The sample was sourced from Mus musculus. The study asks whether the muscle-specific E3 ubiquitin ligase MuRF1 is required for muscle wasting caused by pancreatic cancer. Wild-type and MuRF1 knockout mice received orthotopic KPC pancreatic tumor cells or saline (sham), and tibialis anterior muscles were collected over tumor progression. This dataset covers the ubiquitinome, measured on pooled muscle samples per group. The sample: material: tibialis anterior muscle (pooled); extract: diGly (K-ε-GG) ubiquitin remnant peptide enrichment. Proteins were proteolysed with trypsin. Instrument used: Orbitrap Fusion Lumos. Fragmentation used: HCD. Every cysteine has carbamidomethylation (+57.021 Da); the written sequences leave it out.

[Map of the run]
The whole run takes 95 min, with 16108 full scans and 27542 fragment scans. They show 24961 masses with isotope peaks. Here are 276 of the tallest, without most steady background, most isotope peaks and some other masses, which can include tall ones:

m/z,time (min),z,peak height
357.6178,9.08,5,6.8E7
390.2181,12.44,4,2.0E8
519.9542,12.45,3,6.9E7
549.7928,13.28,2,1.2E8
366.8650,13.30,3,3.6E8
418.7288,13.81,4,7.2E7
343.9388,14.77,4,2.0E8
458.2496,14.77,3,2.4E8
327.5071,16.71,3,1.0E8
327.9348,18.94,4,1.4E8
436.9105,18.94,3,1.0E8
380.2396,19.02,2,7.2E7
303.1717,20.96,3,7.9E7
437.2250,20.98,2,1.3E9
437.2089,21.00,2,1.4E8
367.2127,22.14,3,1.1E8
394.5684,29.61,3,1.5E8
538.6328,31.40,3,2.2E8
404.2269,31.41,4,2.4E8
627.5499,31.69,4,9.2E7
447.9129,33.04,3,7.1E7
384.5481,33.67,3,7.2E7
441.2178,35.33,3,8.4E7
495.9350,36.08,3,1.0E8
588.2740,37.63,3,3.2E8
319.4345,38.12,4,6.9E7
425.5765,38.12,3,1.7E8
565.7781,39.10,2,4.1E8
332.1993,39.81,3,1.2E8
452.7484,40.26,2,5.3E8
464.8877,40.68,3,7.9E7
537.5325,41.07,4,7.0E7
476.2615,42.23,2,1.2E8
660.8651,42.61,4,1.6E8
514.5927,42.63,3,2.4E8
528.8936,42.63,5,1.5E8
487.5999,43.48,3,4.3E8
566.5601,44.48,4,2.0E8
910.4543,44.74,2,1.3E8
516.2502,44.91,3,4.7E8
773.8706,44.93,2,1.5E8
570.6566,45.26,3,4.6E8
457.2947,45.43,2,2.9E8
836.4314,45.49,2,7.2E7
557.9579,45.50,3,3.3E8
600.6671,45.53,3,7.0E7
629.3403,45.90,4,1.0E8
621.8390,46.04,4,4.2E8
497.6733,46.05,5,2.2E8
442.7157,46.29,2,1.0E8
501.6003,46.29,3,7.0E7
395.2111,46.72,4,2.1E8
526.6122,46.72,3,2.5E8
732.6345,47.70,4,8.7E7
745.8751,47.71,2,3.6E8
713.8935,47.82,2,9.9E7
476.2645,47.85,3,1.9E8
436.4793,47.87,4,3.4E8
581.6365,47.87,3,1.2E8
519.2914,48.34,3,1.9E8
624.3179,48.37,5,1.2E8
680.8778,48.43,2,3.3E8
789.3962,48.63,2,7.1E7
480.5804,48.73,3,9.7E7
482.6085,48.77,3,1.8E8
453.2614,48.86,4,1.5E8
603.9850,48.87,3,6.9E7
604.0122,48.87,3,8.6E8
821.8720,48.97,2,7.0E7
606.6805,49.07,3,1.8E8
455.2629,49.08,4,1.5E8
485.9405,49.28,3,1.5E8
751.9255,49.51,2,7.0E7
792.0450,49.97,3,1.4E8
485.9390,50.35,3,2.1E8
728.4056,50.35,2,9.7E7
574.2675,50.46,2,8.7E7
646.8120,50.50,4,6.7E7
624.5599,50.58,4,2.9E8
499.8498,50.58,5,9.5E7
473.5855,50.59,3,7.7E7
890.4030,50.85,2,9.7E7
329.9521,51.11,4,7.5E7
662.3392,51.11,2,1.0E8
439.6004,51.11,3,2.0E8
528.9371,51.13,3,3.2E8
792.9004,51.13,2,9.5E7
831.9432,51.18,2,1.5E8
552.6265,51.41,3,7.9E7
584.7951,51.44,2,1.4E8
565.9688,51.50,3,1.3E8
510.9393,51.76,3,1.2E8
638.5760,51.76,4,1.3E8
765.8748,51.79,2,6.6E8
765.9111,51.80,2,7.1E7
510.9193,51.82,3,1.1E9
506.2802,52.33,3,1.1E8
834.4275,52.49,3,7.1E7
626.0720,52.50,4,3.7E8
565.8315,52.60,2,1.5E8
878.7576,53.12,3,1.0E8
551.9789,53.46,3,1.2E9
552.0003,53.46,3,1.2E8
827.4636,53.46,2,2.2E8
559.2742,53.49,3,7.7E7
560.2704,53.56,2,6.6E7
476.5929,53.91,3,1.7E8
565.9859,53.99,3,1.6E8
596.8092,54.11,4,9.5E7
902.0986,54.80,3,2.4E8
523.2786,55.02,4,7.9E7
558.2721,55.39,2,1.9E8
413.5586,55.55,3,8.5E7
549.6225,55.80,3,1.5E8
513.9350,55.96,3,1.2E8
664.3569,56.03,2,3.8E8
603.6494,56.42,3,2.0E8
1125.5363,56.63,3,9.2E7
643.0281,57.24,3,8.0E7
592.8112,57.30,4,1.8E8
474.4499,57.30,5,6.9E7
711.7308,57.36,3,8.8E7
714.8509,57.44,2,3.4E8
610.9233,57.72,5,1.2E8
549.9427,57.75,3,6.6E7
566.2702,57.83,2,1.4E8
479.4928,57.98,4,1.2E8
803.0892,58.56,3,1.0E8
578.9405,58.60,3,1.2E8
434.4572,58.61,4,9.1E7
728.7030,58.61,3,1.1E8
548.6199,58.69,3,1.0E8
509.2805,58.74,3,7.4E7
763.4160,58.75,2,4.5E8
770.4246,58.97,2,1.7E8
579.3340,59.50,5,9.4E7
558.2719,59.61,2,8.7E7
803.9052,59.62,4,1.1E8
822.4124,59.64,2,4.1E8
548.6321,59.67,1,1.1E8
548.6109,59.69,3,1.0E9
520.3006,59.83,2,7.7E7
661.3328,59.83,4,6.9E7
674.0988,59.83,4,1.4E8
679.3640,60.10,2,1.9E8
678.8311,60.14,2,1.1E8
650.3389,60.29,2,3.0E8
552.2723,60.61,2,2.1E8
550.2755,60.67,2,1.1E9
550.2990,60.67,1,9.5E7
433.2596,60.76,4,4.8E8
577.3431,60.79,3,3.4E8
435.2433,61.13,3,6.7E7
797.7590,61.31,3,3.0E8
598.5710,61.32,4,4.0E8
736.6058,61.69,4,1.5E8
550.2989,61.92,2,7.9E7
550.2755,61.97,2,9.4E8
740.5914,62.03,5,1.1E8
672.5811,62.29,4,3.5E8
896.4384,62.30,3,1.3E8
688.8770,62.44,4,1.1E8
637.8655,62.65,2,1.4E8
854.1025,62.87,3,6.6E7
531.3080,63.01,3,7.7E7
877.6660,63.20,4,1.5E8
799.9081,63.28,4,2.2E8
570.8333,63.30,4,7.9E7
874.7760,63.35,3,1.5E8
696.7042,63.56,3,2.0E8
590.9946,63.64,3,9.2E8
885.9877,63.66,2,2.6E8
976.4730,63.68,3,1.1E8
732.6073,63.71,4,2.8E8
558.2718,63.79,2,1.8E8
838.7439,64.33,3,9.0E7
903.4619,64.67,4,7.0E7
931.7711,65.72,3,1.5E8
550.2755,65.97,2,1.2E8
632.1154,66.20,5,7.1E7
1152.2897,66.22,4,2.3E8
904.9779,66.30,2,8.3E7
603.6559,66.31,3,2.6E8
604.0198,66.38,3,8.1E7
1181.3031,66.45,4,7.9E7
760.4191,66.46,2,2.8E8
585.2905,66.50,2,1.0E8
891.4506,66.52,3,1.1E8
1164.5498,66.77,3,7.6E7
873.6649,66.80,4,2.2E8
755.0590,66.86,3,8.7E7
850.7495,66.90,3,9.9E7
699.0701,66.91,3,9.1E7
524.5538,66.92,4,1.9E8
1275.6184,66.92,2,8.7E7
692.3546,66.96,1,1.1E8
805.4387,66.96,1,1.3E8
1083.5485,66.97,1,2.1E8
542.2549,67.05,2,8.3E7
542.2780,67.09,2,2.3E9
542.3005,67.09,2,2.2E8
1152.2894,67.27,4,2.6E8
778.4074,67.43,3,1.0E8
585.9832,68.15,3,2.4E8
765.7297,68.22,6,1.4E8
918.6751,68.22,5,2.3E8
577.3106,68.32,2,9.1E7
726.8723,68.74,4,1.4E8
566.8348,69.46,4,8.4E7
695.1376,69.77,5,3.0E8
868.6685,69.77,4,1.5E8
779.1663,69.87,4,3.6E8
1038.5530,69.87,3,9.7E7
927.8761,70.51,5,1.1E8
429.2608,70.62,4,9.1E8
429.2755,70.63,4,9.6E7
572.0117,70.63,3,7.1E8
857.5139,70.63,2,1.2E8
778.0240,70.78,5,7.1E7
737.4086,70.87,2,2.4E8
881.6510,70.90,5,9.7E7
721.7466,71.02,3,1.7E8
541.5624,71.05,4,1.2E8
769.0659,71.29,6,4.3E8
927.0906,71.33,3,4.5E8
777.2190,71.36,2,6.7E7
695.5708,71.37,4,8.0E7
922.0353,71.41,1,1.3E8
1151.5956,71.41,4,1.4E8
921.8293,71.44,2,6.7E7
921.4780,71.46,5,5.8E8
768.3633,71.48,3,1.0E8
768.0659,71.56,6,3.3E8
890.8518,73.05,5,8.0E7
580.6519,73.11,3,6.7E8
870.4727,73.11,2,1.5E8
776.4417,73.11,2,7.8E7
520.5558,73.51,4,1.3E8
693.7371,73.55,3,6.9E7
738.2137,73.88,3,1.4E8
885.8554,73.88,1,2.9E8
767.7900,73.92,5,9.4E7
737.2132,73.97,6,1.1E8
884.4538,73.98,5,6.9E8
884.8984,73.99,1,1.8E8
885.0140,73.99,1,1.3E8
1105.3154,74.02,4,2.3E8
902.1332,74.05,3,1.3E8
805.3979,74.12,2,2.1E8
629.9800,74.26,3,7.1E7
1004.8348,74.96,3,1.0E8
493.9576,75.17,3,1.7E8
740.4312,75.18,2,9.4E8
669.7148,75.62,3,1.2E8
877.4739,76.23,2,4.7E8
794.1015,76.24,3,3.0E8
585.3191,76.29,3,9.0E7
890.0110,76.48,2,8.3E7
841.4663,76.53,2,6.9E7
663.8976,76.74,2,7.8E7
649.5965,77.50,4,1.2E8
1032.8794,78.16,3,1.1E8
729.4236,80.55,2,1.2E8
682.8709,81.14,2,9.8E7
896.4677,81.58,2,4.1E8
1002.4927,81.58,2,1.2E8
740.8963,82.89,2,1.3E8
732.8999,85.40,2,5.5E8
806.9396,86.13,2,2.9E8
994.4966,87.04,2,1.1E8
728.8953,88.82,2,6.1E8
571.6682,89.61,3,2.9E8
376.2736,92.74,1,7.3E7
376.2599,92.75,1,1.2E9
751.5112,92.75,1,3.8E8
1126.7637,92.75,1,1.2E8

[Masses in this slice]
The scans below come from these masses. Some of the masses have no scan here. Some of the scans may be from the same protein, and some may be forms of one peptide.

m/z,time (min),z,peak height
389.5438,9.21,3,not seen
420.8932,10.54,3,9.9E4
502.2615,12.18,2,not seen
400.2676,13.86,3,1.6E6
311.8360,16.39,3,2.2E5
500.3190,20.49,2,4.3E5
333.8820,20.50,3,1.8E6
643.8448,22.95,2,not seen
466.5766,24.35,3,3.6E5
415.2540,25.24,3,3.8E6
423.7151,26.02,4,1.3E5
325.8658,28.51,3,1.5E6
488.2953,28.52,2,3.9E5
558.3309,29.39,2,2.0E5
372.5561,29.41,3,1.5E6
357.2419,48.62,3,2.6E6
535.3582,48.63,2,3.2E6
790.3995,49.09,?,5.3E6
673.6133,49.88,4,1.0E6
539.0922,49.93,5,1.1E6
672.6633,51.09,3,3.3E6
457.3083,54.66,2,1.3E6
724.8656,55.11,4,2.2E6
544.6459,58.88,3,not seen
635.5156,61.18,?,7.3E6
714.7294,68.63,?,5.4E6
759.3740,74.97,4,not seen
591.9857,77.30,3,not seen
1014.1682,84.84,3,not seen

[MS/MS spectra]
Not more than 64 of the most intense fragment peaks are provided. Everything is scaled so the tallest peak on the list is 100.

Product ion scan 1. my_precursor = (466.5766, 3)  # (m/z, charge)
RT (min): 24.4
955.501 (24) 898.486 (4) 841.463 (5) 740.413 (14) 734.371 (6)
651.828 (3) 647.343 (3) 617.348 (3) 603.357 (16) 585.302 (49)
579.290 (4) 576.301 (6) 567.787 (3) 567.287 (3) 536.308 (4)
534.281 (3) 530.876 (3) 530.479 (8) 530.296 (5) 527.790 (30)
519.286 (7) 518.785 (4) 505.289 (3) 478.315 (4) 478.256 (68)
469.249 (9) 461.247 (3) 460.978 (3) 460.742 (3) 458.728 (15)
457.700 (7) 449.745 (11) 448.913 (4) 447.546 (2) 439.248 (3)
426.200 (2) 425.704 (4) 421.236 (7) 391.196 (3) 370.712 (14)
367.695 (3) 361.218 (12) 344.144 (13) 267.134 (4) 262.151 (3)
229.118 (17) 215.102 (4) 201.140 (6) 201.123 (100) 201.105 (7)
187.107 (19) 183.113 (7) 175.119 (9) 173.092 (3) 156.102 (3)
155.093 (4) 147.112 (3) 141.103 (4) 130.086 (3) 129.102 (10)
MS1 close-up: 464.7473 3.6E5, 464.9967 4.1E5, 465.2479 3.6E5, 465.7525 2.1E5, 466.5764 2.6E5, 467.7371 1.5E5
Proposed sequence: DLDVGGTHK(+114.04)SVR
Certainty: 99%
Source protein: DnaJ homolog subfamily B member 2 (Dnajb2, Q9QYI5)
Annotation: 175.119 y1, 187.107 internal SV, 201.123 a2, 215.102 internal DV, 229.118 b2, 344.144 b3, 361.218 y3, 370.712 y5^2, 421.236 y6^2, 449.745 y7^2, 469.249 y8-H2O^2, 478.256 y8^2, 518.785 y9-H2O^2, 527.790 y9^2, 576.301 y10-H2O^2, 585.302 y10^2, 603.357 y4, 740.413 y5, 841.463 y6, 898.486 y7, 955.501 y8

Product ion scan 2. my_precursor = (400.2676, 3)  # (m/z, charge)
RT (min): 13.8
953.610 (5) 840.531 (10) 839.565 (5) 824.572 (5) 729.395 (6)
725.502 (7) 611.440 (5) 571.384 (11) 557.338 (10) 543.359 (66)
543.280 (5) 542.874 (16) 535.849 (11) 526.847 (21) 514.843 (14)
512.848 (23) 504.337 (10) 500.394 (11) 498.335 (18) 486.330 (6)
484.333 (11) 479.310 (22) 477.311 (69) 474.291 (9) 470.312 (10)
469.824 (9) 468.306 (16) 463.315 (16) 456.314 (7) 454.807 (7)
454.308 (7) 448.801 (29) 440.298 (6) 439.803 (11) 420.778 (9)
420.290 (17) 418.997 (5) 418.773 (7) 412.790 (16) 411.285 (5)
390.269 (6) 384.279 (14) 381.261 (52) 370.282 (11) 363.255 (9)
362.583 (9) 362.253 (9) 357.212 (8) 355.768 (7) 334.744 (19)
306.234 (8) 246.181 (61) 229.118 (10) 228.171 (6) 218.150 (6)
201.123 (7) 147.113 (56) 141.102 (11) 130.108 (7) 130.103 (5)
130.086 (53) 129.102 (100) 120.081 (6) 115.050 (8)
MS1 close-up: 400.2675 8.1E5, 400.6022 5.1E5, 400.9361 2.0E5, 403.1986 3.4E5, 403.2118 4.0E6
Proposed sequence: LFVKAPAILVK
Certainty: 75%
Annotation: 120.081 imm F, 129.102 y1-H2O, 130.086 y1-NH3, 147.113 y1, 228.171 y2-H2O, 246.181 y2, 420.290 y8^2, 420.778 b8^2, 468.306 b9-H2O^2, 469.824 y9^2, 470.312 b4-H2O, 477.311 b9^2, 526.847 b10^2, 543.359 y10^2, 839.565 y8, 840.531 b8, 953.610 b9

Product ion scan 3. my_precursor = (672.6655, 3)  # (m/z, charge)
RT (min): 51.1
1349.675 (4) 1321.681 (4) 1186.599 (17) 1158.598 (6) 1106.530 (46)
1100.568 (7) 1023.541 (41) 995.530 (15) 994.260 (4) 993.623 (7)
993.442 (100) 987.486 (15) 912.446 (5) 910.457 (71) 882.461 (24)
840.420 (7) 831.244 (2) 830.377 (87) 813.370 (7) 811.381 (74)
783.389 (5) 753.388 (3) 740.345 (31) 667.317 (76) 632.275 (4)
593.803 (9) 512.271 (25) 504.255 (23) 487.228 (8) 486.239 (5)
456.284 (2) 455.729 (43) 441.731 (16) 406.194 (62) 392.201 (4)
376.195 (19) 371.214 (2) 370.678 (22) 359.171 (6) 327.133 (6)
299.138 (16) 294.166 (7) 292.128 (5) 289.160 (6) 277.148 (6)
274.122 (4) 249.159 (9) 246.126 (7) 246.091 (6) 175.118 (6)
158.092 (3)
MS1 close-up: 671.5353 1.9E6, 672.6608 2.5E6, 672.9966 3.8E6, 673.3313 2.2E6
Proposed sequence: HRPSFDAVLYYYQSGGR
Certainty: 99%
Source protein: Potassium voltage-gated channel subfamily A member 7 (Kcna7, Q17ST2)
Annotation: 158.092 y1-NH3, 175.118 y1, 289.160 y3, 292.128 internal YQ, 294.166 b2, 299.138 internal YY-CO, 327.133 internal YY, 359.171 y4-NH3, 370.678 b6^2, 376.195 y4, 406.194 b7^2, 455.729 b8^2, 486.239 y5-H2O, 487.228 y5-NH3, 504.255 y5, 512.271 b9^2, 593.803 b10^2, 667.317 y6, 740.345 b6, 783.389 a7, 811.381 b7, 813.370 y14^2, 830.377 y7, 882.461 a8, 910.457 b8, 912.446 b16-H2O^2, 993.442 y8, 1023.541 b9, 1106.530 y9, 1158.598 a10, 1186.599 b10, 1349.675 b11

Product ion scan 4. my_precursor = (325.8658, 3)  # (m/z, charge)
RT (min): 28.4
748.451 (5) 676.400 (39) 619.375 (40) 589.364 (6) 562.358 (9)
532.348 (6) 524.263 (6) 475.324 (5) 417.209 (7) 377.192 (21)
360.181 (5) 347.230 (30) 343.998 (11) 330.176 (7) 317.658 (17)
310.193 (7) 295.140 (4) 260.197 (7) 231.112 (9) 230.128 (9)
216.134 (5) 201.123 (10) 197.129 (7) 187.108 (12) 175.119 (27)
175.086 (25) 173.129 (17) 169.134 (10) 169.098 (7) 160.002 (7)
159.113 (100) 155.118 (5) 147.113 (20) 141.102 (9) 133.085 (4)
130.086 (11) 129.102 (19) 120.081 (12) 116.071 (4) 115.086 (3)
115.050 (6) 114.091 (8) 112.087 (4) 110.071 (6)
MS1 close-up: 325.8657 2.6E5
Proposed sequence: LSVSK(+114.04)SLK
Certainty: 99%
Source protein: Caveolae-associated protein 1 (Cavin1, O54724)
Annotation: 129.102 y1-H2O, 130.086 y1-NH3, 147.113 y1, 173.129 a2, 201.123 b2, 260.197 y2, 347.230 y3, 417.209 internal SK(+114.04)S, 589.364 y4, 676.400 y5

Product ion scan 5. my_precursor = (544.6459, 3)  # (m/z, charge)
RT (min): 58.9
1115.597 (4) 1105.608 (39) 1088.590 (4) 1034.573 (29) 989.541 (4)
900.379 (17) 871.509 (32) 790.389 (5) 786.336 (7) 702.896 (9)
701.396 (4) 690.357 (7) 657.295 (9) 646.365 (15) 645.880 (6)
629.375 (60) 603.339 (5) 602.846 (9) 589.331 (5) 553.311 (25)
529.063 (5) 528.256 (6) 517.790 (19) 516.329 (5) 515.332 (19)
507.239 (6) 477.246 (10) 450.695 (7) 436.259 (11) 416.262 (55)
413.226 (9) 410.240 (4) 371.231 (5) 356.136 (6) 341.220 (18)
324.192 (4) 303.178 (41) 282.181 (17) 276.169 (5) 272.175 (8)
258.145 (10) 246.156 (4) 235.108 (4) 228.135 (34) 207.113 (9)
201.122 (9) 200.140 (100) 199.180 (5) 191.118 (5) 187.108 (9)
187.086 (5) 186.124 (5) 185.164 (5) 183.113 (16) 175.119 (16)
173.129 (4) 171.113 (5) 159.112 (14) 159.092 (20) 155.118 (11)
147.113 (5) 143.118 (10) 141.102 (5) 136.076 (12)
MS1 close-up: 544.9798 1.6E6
Proposed sequence: NLLSVAYK(+114.04)NVIGAR
Certainty: 99%
Source protein: 14-3-3 protein epsilon (Ywhae, P62259)
Annotation: 136.076 imm Y, 143.118 internal VA-CO, 159.112 internal SV-CO, 171.113 internal VA, 173.129 internal LS-CO, 175.119 y1, 183.113 internal LS-H2O, 187.108 internal SV, 200.140 a2, 201.122 internal LS, 207.113 internal AY-CO, 228.135 b2, 235.108 internal AY, 246.156 y2, 258.145 internal SVA, 303.178 y3, 324.192 b3-NH3, 341.220 b3, 371.231 internal LSVA, 410.240 b4-H2O, 416.262 y4, 436.259 y7^2, 477.246 internal AYK(+114.04), 515.332 y5, 517.790 y8^2, 553.311 y9^2, 602.846 y10^2, 629.375 y6, 646.365 y11^2, 702.896 y12^2, 871.509 y7, 1034.573 y8, 1088.590 y9-NH3, 1105.608 y9

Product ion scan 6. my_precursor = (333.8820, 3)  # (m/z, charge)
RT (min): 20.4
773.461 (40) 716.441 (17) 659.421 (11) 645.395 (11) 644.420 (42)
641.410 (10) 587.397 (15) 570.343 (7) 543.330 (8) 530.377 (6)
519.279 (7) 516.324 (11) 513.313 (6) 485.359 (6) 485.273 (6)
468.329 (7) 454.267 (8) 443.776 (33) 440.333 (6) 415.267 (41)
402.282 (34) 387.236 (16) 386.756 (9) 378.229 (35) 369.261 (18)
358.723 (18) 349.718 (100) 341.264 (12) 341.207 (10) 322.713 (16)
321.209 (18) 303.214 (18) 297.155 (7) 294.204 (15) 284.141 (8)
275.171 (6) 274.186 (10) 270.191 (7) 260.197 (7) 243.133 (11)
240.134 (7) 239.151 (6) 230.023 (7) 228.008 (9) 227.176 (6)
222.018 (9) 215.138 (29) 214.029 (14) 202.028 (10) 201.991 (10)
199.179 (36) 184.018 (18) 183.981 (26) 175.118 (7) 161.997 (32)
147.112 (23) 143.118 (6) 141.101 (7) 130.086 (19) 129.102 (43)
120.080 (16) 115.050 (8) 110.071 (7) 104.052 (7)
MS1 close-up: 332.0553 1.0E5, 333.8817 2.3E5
Proposed sequence: LLEK(+114.04)VRK
Certainty: 99%
Source protein: Caveolae-associated protein 1 (Cavin1, O54724) (or a close relative)
Annotation: 129.102 y1-H2O, 130.086 y1-NH3, 147.112 y1, 199.179 a2, 227.176 b2, 303.214 y2, 322.713 y4^2, 378.229 y5-H2O^2, 387.236 y5^2, 402.282 y3, 443.776 y6^2, 485.273 internal LEK(+114.04), 644.420 y4, 773.461 y5

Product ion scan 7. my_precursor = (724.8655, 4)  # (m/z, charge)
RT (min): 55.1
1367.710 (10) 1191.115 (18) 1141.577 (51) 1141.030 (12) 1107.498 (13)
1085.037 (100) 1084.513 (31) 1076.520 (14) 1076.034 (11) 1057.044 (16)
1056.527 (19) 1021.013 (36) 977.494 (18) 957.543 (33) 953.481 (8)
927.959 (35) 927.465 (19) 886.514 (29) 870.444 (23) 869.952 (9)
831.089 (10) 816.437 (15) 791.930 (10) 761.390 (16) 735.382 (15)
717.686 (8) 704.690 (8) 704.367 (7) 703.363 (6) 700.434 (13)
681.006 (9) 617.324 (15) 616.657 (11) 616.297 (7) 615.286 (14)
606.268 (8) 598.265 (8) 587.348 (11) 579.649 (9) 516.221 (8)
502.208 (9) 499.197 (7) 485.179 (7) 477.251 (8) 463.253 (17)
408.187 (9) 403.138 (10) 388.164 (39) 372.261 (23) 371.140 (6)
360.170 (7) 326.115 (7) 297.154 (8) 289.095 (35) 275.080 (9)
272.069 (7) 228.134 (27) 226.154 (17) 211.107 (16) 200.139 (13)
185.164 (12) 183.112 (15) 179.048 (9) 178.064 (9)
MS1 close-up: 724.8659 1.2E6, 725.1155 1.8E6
Proposed sequence: VAAQNMLAQEAEINTVPYLWTAMFGK
Certainty: 40%
Source protein: Apoptosis-inducing factor 3 (Aifm3, Q3TY86), if the peptide is right
Annotation: 477.251 y8^2, 598.265 b6-NH3, 615.286 b6, 927.465 b9, 953.481 y8, 1056.527 b10, 1076.034 y19-H2O^2, 1076.520 y19-NH3^2, 1085.037 y19^2, 1141.577 y20^2

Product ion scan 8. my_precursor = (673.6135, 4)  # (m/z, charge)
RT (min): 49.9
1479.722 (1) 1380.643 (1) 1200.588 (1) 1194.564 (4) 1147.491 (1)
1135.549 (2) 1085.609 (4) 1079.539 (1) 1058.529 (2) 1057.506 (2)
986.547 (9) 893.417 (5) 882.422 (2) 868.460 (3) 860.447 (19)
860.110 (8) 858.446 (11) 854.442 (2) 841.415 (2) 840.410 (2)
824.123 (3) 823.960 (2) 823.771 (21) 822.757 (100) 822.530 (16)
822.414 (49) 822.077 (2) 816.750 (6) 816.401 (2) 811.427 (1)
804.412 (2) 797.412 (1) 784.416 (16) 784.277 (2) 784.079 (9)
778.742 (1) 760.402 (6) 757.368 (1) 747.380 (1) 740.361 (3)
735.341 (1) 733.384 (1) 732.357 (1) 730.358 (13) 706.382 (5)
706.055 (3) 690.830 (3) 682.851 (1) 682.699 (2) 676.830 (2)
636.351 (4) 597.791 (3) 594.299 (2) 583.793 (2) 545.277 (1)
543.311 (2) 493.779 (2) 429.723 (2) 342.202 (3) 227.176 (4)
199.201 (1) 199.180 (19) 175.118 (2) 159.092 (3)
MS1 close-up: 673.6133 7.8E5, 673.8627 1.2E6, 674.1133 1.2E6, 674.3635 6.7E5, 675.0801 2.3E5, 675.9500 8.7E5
Proposed sequence: LIDAYAFRIYGHWVKKGQQQNR
Certainty: 99%
Source protein: Phosphorylase b kinase gamma catalytic chain, skeletal muscle/heart isoform (Phkg1, P07934)
Annotation: 159.092 imm W, 175.118 y1, 199.180 a2, 227.176 b2, 342.202 b3, 429.723 y7^2, 493.779 y8^2, 543.311 y9^2, 545.277 y4, 636.351 y10^2, 706.055 y17^3, 730.358 y6, 733.384 y12^2, 760.402 y18^3, 784.079 y19^3, 784.416 y19^3 13C, 822.414 y20^3, 841.415 y7-NH3, 858.446 y7, 860.110 y21^3, 860.447 y21^3 13C, 986.547 y8, 1085.609 y9

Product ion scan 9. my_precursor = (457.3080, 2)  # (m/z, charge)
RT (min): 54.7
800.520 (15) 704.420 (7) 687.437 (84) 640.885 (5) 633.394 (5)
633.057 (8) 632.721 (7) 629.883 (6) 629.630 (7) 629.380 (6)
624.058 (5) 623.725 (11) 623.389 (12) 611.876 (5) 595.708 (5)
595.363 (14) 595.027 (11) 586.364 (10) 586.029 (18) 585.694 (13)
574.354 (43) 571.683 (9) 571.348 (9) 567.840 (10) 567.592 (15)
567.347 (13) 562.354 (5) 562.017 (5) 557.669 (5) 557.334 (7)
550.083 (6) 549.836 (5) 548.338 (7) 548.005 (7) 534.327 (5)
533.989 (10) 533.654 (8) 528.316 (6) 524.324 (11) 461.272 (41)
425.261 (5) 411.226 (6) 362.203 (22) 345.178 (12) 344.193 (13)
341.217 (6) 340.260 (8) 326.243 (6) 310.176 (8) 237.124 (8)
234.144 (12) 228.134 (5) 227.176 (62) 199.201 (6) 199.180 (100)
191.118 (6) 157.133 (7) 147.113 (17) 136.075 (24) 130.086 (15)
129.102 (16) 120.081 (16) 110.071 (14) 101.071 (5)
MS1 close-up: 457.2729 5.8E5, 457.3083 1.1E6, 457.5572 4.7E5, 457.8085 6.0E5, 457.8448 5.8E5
Proposed sequence: LLLLVQSK
Certainty: 99%
Source protein: Nucleolar protein 3 (Nol3, Q9D1X0)
Annotation: 101.071 imm Q, 129.102 y1-H2O, 130.086 y1-NH3, 147.113 y1, 199.180 a2, 227.176 b2, 228.134 internal VQ, 234.144 y2, 326.243 internal LLV, 340.260 b3, 341.217 internal LVQ, 344.193 y3-H2O, 345.178 y3-NH3, 362.203 y3, 461.272 y4, 557.334 y5-NH3, 574.354 y5, 687.437 y6, 800.520 y7

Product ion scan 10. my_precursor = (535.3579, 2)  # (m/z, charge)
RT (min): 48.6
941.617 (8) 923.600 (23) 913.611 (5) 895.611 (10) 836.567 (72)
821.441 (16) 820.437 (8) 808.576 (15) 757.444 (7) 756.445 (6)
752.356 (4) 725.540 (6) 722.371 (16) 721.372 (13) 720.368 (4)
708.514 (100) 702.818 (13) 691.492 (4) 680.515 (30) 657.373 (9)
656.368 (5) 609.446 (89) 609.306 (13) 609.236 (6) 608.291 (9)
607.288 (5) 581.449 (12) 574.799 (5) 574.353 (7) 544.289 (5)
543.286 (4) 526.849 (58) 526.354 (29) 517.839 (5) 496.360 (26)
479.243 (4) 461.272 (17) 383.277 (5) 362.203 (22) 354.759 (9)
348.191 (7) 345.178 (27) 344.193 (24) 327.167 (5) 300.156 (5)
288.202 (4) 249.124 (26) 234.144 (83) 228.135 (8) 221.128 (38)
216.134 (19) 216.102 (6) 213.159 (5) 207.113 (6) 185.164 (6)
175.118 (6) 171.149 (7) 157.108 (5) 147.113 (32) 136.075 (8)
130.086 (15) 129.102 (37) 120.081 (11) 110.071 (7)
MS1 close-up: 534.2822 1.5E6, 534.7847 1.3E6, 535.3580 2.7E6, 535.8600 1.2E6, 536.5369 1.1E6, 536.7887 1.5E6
Relative to scan 9, this peptide measures about 156.10 Da heavier. The peaks in common include scan 9's y1, y2, y3, y4 and y5. Shifted by that mass: that scan's b2 to 383.277 (b3 here), b3 to 496.360 (b4 here).
Proposed sequence: RLLLLVQSK
Certainty: 99%
Source protein: Nucleolar protein 3 (Nol3, Q9D1X0)
Annotation: 129.102 y1-H2O, 130.086 y1-NH3, 147.113 y1, 185.164 internal LV-CO, 213.159 internal LV, 216.134 y2-H2O, 228.135 internal VQ, 234.144 y2, 344.193 y3-H2O, 345.178 y3-NH3, 354.759 b6^2, 362.203 y3, 383.277 b3, 461.272 y4, 496.360 b4, 526.354 precursor-H2O^2, 526.849 precursor-NH3^2, 574.353 y5, 581.449 a5, 609.446 b5, 680.515 a6, 691.492 b6-NH3, 708.514 b6, 808.576 a7, 836.567 b7, 895.611 a8, 913.611 y8, 923.600 b8

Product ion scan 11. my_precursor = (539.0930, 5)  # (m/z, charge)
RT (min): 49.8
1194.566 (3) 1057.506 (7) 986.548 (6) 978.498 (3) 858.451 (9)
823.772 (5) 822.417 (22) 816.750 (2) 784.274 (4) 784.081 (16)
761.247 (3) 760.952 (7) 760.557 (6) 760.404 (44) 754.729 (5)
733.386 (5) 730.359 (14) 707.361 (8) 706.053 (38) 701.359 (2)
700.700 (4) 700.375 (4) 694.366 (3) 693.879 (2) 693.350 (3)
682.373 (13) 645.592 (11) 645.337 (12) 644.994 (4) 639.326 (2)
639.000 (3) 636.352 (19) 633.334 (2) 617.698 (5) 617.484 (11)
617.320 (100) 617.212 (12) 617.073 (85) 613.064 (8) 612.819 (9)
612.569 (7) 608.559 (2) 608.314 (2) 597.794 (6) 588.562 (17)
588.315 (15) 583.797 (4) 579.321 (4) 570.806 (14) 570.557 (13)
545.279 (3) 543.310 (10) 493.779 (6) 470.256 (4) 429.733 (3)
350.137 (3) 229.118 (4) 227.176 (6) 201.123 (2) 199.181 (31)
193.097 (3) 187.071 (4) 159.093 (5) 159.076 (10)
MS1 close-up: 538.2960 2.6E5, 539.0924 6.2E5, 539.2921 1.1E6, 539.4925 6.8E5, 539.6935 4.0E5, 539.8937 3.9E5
Same neutral mass as scan 8, in a different charge state and at about the same time. Recurring here: scan 8's y8^2, y9^2, y10^2, y12^2, y17^3, y18^3, y19^3 and y20^3.
Proposed sequence: LIDAYAFRIYGHWVKKGQQQNR
Certainty: 99%
Source protein: Phosphorylase b kinase gamma catalytic chain, skeletal muscle/heart isoform (Phkg1, P07934)
Annotation: 159.093 imm W, 199.181 a2, 227.176 b2, 350.137 internal DAY, 429.733 y7^2, 470.256 y11^3, 493.779 y8^2, 543.310 y9^2, 545.279 y4, 633.334 b11-H2O^2, 636.352 y10^2, 682.373 y16^3, 706.053 y17^3, 730.359 y6, 733.386 y12^2, 760.404 y18^3, 784.081 y19^3, 822.417 y20^3, 858.451 y7, 986.548 y8

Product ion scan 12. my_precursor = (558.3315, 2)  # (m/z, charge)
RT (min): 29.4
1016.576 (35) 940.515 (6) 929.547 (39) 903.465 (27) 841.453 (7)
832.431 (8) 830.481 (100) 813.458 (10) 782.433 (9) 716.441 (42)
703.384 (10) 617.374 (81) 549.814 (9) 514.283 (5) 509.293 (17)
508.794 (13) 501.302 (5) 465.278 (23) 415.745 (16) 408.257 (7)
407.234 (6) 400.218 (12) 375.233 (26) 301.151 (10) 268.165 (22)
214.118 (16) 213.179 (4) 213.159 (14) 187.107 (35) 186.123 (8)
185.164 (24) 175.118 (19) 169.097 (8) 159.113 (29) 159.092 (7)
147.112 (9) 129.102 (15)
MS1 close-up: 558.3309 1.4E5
Proposed sequence: VSVNVK(+114.04)TVR
Certainty: 99%
Source protein: Caveolae-associated protein 1 (Cavin1, O54724)
Annotation: 159.113 a2, 169.097 b2-H2O, 175.118 y1, 186.123 internal VN-CO, 187.107 b2, 214.118 internal VN, 268.165 b3-H2O, 301.151 internal SVN, 375.233 y3, 400.218 b4, 407.234 y6-NH3^2, 415.745 y6^2, 465.278 y7^2, 508.794 y8^2, 509.293 y8^2 13C, 549.814 precursor-NH3^2, 617.374 y4, 716.441 y5, 813.458 y6-NH3, 830.481 y6, 929.547 y7, 1016.576 y8

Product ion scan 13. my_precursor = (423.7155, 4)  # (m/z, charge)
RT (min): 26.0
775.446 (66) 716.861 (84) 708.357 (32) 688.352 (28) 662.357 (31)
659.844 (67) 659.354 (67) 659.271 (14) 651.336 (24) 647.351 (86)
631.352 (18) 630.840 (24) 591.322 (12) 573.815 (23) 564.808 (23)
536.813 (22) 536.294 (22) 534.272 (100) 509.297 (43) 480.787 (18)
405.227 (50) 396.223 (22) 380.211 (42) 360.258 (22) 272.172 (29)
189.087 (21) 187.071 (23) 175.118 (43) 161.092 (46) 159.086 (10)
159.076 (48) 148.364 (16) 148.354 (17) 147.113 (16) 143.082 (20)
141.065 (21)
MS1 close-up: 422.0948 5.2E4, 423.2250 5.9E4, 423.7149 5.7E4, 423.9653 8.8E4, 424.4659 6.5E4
Proposed sequence: TSADGNEK(+114.04)KIEMVR
Certainty: 90%
Other possibilities: TSADGNEKK(+114.04)IEMVR, 10%
Source protein: 14-3-3 protein gamma (Ywhag, P61982)
Annotation for the first candidate: 141.065 internal SA-H2O, 159.076 internal SA, 161.092 a2, 175.118 y1, 187.071 internal AD, 189.087 b2, 405.227 y3, 509.297 y7^2, 534.272 y4, 564.808 y8-H2O^2, 573.815 y8^2, 630.840 y9^2, 647.351 y5, 659.354 y10^2, 708.357 y11-NH3^2, 716.861 y11^2, 775.446 y6

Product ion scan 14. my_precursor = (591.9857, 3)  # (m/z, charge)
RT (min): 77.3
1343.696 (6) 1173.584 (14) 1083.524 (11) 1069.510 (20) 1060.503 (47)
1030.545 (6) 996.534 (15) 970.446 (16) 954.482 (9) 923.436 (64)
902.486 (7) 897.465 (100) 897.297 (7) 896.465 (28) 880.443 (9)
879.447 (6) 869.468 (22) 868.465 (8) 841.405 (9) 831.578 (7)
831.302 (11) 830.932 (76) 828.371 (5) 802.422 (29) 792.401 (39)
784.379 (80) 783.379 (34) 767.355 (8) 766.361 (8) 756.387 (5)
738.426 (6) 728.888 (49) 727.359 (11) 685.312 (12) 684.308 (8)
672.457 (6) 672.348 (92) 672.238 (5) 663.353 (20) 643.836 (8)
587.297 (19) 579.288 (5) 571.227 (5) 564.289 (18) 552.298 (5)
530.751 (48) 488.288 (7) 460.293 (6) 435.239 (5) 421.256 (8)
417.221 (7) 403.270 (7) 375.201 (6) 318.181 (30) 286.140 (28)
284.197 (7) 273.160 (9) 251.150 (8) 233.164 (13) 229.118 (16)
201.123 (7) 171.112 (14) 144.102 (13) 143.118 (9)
Proposed sequence: LGFLGLLHMEVFNQR
Certainty: 99%
Source protein: Translation factor Guf1, mitochondrial (Guf1, Q8C3X4)
Annotation: 143.118 a2, 171.112 b2, 201.123 internal EV-CO, 229.118 internal EV, 251.150 internal LH, 284.197 internal LGL, 318.181 b3, 375.201 internal GFLG, 417.221 y3, 421.256 internal GLLH, 460.293 a5, 488.288 b5, 530.751 y8^2, 564.289 y4, 587.297 y9^2, 643.836 y10^2, 663.353 y5, 672.348 y11^2, 728.888 y12^2, 792.401 y6, 802.422 y13^2, 830.932 y14^2, 923.436 y7, 1060.503 y8, 1173.584 y9, 1343.696 y11

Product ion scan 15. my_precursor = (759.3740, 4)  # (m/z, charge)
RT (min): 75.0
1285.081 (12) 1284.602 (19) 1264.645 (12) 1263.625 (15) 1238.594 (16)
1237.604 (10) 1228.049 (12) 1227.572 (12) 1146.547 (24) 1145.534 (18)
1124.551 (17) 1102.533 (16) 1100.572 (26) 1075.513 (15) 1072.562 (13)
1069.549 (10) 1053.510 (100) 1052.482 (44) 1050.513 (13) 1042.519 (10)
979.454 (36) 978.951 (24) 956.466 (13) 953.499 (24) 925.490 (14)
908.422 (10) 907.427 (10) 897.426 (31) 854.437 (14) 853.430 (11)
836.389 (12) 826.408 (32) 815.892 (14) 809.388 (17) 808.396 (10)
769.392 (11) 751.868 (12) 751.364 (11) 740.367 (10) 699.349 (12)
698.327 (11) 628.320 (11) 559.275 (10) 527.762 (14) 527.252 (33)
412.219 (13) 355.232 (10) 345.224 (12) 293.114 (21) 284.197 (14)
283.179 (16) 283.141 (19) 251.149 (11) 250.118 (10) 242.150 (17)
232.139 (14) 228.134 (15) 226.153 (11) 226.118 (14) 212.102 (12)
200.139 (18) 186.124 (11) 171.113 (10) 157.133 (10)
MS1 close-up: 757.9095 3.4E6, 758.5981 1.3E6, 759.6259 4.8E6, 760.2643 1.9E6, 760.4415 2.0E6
Proposed sequence: LGLALNYSVFYYEIQNAPEQACHLAK with a sodium ion in place of a proton (+21.982 Da); the site is not settled
Certainty: 90%
Source protein: 14-3-3 protein gamma (Ywhag, P61982)
Annotation: 171.113 b2, 200.139 y2-H2O, 242.150 internal GLA, 283.141 internal NAP, 284.197 b3, 355.232 b4, 527.252 y9^2, 628.320 y5, 699.349 y6, 740.367 y13^2, 815.892 y14^2, 897.426 y15^2, 956.466 y8, 978.951 y16^2, 979.454 y16^2 13C, 1052.482 y17^2, 1053.510 y9, 1124.551 y10, 1145.534 y19^2, 1238.594 y11

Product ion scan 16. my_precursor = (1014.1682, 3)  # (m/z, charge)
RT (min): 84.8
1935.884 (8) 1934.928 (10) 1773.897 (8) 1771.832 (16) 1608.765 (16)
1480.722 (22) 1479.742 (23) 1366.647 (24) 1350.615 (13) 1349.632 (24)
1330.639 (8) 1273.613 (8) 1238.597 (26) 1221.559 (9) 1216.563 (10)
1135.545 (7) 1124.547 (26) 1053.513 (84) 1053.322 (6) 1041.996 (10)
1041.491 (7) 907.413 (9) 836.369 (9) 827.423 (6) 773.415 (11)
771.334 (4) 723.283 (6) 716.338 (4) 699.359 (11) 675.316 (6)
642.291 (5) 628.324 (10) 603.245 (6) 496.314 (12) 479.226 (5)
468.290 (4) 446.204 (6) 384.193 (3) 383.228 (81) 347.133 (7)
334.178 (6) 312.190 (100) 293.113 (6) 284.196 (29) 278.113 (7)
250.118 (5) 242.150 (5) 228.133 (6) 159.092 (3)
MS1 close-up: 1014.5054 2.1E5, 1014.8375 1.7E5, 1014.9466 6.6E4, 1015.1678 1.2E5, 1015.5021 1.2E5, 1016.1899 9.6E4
Against scan 15, the neutral mass is about 6.02 Da heavier. Recurring here: that scan's y5, y6, y9, y10 and y11.
Proposed sequence: (+27.99)-LGLALNYSVFYYEIQNAPEQACHLAK
Certainty: 90%
Source protein: 14-3-3 protein gamma (Ywhag, P61982)
Annotation: 228.133 internal LN, 242.150 internal IQ, 250.118 internal NY-CO, 278.113 internal NY, 284.196 a3, 293.113 internal YE, 312.190 b3, 334.178 internal SVF, 383.228 b4, 468.290 y4, 496.314 b5, 603.245 internal FYYE, 628.324 y5, 675.316 y12-NH3^2, 699.359 y6, 723.283 internal PEQACH, 773.415 b7, 827.423 y7, 1041.491 y17^2, 1041.996 y17^2 13C, 1053.513 y9, 1124.547 y10, 1221.559 y11-NH3, 1238.597 y11, 1349.632 y12-NH3, 1366.647 y12, 1479.742 y13, 1608.765 y14, 1771.832 y15, 1934.928 y16

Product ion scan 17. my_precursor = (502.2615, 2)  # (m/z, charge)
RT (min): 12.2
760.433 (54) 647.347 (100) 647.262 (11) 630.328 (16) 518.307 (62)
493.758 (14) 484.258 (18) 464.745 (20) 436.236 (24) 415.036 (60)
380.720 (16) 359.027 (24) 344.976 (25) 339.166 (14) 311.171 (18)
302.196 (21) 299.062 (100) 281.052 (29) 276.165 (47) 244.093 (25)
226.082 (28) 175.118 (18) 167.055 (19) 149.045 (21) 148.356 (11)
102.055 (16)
Proposed sequence: ENLEK(+114.04)TR
Certainty: 99%
Source protein: Caveolae-associated protein 1 (Cavin1, O54724)
Annotation: 102.055 a1, 175.118 y1, 226.082 b2-H2O, 244.093 b2, 276.165 y2, 339.166 b3-H2O, 380.720 y5^2, 518.307 y3, 647.347 y4, 760.433 y5

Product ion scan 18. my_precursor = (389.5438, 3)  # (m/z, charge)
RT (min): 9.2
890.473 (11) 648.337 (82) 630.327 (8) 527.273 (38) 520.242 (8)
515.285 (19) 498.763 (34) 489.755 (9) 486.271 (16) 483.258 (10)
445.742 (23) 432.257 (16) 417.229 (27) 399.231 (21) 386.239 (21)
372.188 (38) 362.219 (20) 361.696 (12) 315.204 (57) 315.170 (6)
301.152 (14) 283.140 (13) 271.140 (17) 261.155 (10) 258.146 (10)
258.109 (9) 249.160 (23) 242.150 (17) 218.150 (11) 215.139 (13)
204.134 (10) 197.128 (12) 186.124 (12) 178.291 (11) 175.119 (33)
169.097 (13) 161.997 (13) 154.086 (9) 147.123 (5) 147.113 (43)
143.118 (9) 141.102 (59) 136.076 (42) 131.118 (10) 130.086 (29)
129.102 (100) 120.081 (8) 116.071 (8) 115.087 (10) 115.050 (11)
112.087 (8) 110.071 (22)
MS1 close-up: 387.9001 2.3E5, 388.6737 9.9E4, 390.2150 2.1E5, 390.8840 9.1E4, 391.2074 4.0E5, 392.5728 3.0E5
Proposed sequence: no peptide assigned

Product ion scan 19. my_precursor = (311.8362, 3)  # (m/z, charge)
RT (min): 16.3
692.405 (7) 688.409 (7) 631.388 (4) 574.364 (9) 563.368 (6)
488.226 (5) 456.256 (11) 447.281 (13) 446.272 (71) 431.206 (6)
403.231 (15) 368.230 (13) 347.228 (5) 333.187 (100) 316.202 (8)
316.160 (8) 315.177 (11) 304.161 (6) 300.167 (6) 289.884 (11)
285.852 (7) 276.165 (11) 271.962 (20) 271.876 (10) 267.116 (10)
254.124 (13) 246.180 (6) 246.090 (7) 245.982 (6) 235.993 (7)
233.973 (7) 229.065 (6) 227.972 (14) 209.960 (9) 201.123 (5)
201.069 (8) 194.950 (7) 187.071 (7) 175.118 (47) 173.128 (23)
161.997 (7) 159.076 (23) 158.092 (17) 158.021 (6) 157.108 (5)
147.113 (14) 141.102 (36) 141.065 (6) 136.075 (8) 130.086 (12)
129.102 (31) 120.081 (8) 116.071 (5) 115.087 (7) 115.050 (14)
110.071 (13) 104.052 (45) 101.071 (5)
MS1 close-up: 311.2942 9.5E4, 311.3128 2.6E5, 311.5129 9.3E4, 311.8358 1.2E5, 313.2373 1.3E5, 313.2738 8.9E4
Proposed sequence: MNK(+114.04)LGTR
Certainty: 99%
Source protein: Caveolae-associated protein 1 (Cavin1, O54724)
Annotation: 104.052 imm M, 141.065 internal GT-H2O, 157.108 y1-H2O, 158.092 y1-NH3, 159.076 internal GT, 175.118 y1, 229.065 b2-NH3, 246.090 b2, 276.165 y2, 315.177 y3-H2O, 316.160 y3-NH3, 333.187 y3, 446.272 y4, 488.226 b3, 688.409 y5

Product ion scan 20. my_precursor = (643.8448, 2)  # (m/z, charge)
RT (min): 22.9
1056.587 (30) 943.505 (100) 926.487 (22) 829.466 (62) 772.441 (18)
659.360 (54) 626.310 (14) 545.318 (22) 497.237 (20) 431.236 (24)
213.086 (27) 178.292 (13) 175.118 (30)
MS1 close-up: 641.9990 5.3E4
Proposed sequence: ETINGLNK(+114.04)QR
Certainty: 99%
Source protein: Peptide-N(4)-(N-acetyl-beta-glucosaminyl)asparagine amidase (Ngly1, Q9JI78)
Annotation: 175.118 y1, 213.086 b2-H2O, 497.237 b5-H2O, 545.318 y3, 659.360 y4, 772.441 y5, 829.466 y6, 926.487 y7-NH3, 943.505 y7, 1056.587 y8

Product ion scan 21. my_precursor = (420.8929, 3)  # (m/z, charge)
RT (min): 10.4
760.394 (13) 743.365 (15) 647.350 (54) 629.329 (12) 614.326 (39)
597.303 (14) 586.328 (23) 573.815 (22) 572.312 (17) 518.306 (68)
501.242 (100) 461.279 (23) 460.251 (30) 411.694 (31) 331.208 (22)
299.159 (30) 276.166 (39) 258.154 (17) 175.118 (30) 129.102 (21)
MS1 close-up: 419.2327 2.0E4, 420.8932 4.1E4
Against scan 17, this peptide measures about 257.15 Da heavier. The peaks in common include scan 17's y1, y2, y3 and y4. Moved by the same mass: scan 17's b2 to 501.242 (b4 here).
Proposed sequence: TRENLEK(+114.04)TR
Certainty: 99%
Source protein: Caveolae-associated protein 1 (Cavin1, O54724)
Annotation: 175.118 y1, 258.154 b2, 276.166 y2, 299.159 b5-NH3^2, 501.242 b4, 518.306 y3, 586.328 a5, 597.303 b5-NH3, 614.326 b5, 629.329 y4-H2O, 647.350 y4, 743.365 b6

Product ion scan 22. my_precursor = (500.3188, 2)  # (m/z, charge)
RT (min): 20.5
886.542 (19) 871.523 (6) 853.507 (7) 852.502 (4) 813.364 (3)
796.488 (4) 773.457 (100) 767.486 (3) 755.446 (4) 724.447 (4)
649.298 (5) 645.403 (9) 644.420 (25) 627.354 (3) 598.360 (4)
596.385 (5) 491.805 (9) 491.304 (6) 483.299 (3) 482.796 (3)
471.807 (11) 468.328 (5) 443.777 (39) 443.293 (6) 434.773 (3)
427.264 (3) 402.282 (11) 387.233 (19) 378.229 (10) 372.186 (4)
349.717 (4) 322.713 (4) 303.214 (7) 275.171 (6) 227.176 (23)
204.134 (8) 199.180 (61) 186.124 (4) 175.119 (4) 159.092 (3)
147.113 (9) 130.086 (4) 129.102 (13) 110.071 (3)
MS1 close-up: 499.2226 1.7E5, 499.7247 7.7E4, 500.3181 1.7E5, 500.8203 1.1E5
Same neutral mass as scan 6, at another charge and at about the same time. Recurring here: that scan's y1, y2, y3, y4, y4^2, y5, y5^2 and y6^2.
Proposed sequence: LLEK(+114.04)VRK
Certainty: 99%
Source protein: Caveolae-associated protein 1 (Cavin1, O54724) (or a close relative)
Annotation: 129.102 y1-H2O, 130.086 y1-NH3, 147.113 y1, 199.180 a2, 227.176 b2, 303.214 y2, 322.713 y4^2, 372.186 internal EK(+114.04), 378.229 y5-H2O^2, 387.233 y5^2, 402.282 y3, 427.264 b6^2, 434.773 y6-H2O^2, 443.777 y6^2, 491.805 precursor-NH3^2, 598.360 b4, 627.354 internal EK(+114.04)VR, 644.420 y4, 755.446 y5-H2O, 773.457 y5, 886.542 y6
Probable second peptide in the scan: RLVVQQAGK/2 at m/z 499.81, with 204.134 y2, 275.171 y3, 468.328 b4, 596.385 b5, 724.447 b6, 852.502 b8

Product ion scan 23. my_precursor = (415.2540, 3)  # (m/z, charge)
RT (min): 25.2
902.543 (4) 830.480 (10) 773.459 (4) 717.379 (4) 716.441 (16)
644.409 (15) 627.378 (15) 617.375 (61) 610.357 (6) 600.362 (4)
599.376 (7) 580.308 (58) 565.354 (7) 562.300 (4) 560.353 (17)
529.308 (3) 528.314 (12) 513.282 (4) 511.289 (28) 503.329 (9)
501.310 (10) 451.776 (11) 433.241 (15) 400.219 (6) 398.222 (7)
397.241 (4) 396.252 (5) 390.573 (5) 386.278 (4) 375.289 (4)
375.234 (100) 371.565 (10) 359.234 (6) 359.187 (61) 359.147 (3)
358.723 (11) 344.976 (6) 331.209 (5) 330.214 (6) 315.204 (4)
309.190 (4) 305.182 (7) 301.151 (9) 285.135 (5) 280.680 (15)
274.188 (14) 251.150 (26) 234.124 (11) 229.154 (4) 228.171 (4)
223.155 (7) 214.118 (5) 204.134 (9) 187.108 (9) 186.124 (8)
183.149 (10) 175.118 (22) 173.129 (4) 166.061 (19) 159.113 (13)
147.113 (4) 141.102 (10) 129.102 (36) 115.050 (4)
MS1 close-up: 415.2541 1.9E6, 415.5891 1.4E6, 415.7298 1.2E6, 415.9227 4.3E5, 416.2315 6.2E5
Compared with scan 12, the neutral mass is about 128.09 Da heavier. The peaks in common include scan 12's y1, y3, y4, y5 and y6. Shifted by that mass: scan 12's b2 to 315.204 (b3 here), b4 to 528.314 (b5 here).
Proposed sequence: KVSVNVK(+114.04)TVR
Certainty: 99%
Source protein: Caveolae-associated protein 1 (Cavin1, O54724)
Annotation: 175.118 y1, 228.171 b2, 274.188 y2, 301.151 internal SVN, 309.190 y4^2, 315.204 b3, 358.723 y5^2, 375.234 y3, 397.241 b4-NH3, 400.219 internal VSVN, 511.289 b5-NH3, 528.314 b5, 610.357 b6-NH3, 617.375 y4, 627.378 b6, 716.441 y5, 830.480 y6

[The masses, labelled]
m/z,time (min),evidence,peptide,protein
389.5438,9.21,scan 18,not assigned,-
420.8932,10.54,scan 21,TRENLEK(+114.04)TR,Cavin1
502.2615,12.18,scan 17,ENLEK(+114.04)TR,Cavin1
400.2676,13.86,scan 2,LFVKAPAILVK (uncertain),-
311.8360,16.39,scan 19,MNK(+114.04)LGTR,Cavin1
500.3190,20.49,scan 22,LLEK(+114.04)VRK,Cavin1 (or a close relative)
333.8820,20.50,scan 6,LLEK(+114.04)VRK,Cavin1 (or a close relative)
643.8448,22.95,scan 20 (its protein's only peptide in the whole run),ETINGLNK(+114.04)QR,Ngly1 (rests on one peptide)
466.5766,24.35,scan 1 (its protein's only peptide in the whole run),DLDVGGTHK(+114.04)SVR,Dnajb2 (rests on one peptide)
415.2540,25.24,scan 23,KVSVNVK(+114.04)TVR,Cavin1
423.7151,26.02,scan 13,TSADGNEK(+114.04)KIEMVR (site uncertain),Ywhag
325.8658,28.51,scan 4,LSVSK(+114.04)SLK,Cavin1
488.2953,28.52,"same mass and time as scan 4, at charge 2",LSVSK(+114.04)SLK,Cavin1
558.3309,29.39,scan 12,VSVNVK(+114.04)TVR,Cavin1
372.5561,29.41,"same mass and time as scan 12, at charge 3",VSVNVK(+114.04)TVR,Cavin1
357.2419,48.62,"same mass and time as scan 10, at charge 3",RLLLLVQSK,Nol3
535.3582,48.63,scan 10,RLLLLVQSK,Nol3
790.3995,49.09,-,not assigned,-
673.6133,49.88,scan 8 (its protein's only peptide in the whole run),LIDAYAFRIYGHWVKKGQQQNR,Phkg1 (rests on one peptide)
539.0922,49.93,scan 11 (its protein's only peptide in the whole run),LIDAYAFRIYGHWVKKGQQQNR,Phkg1 (rests on one peptide)
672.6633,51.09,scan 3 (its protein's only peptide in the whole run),HRPSFDAVLYYYQSGGR,Kcna7 (rests on one peptide)
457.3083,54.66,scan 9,LLLLVQSK,Nol3
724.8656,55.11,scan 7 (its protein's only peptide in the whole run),VAAQNMLAQEAEINTVPYLWTAMFGK (only a guess),"Aifm3, if the peptide is right (rests on one peptide)"
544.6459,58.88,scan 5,NLLSVAYK(+114.04)NVIGAR,Ywhae
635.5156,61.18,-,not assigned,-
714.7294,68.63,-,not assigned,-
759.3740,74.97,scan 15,"LGLALNYSVFYYEIQNAPEQACHLAK, carrying a sodium ion in place of a proton (+21.982 Da) at an undetermined site",Ywhag
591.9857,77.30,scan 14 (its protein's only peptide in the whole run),LGFLGLLHMEVFNQR,Guf1 (rests on one peptide)
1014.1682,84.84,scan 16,(+27.99)-LGLALNYSVFYYEIQNAPEQACHLAK,Ywhag

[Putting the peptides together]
- Scans 4, 6, 12, 17, 19, 21, 22 and 23: 7 peptides of Caveolae-associated protein 1 (Cavin1, O54724). These scans cover residues 112-127, 168-175, 250-258 and 276-282 of its 392 residues. 1 of the peptides could also come from a close relative.
- Scans 9 and 10: 2 peptides of Nucleolar protein 3 (Nol3, Q9D1X0). These scans cover residues 60-68 of its 220 residues.
- Scans 13, 15 and 16: 2 peptides of 14-3-3 protein gamma (Ywhag, P61982). These scans cover residues 70-83 and 173-198 of its 247 residues.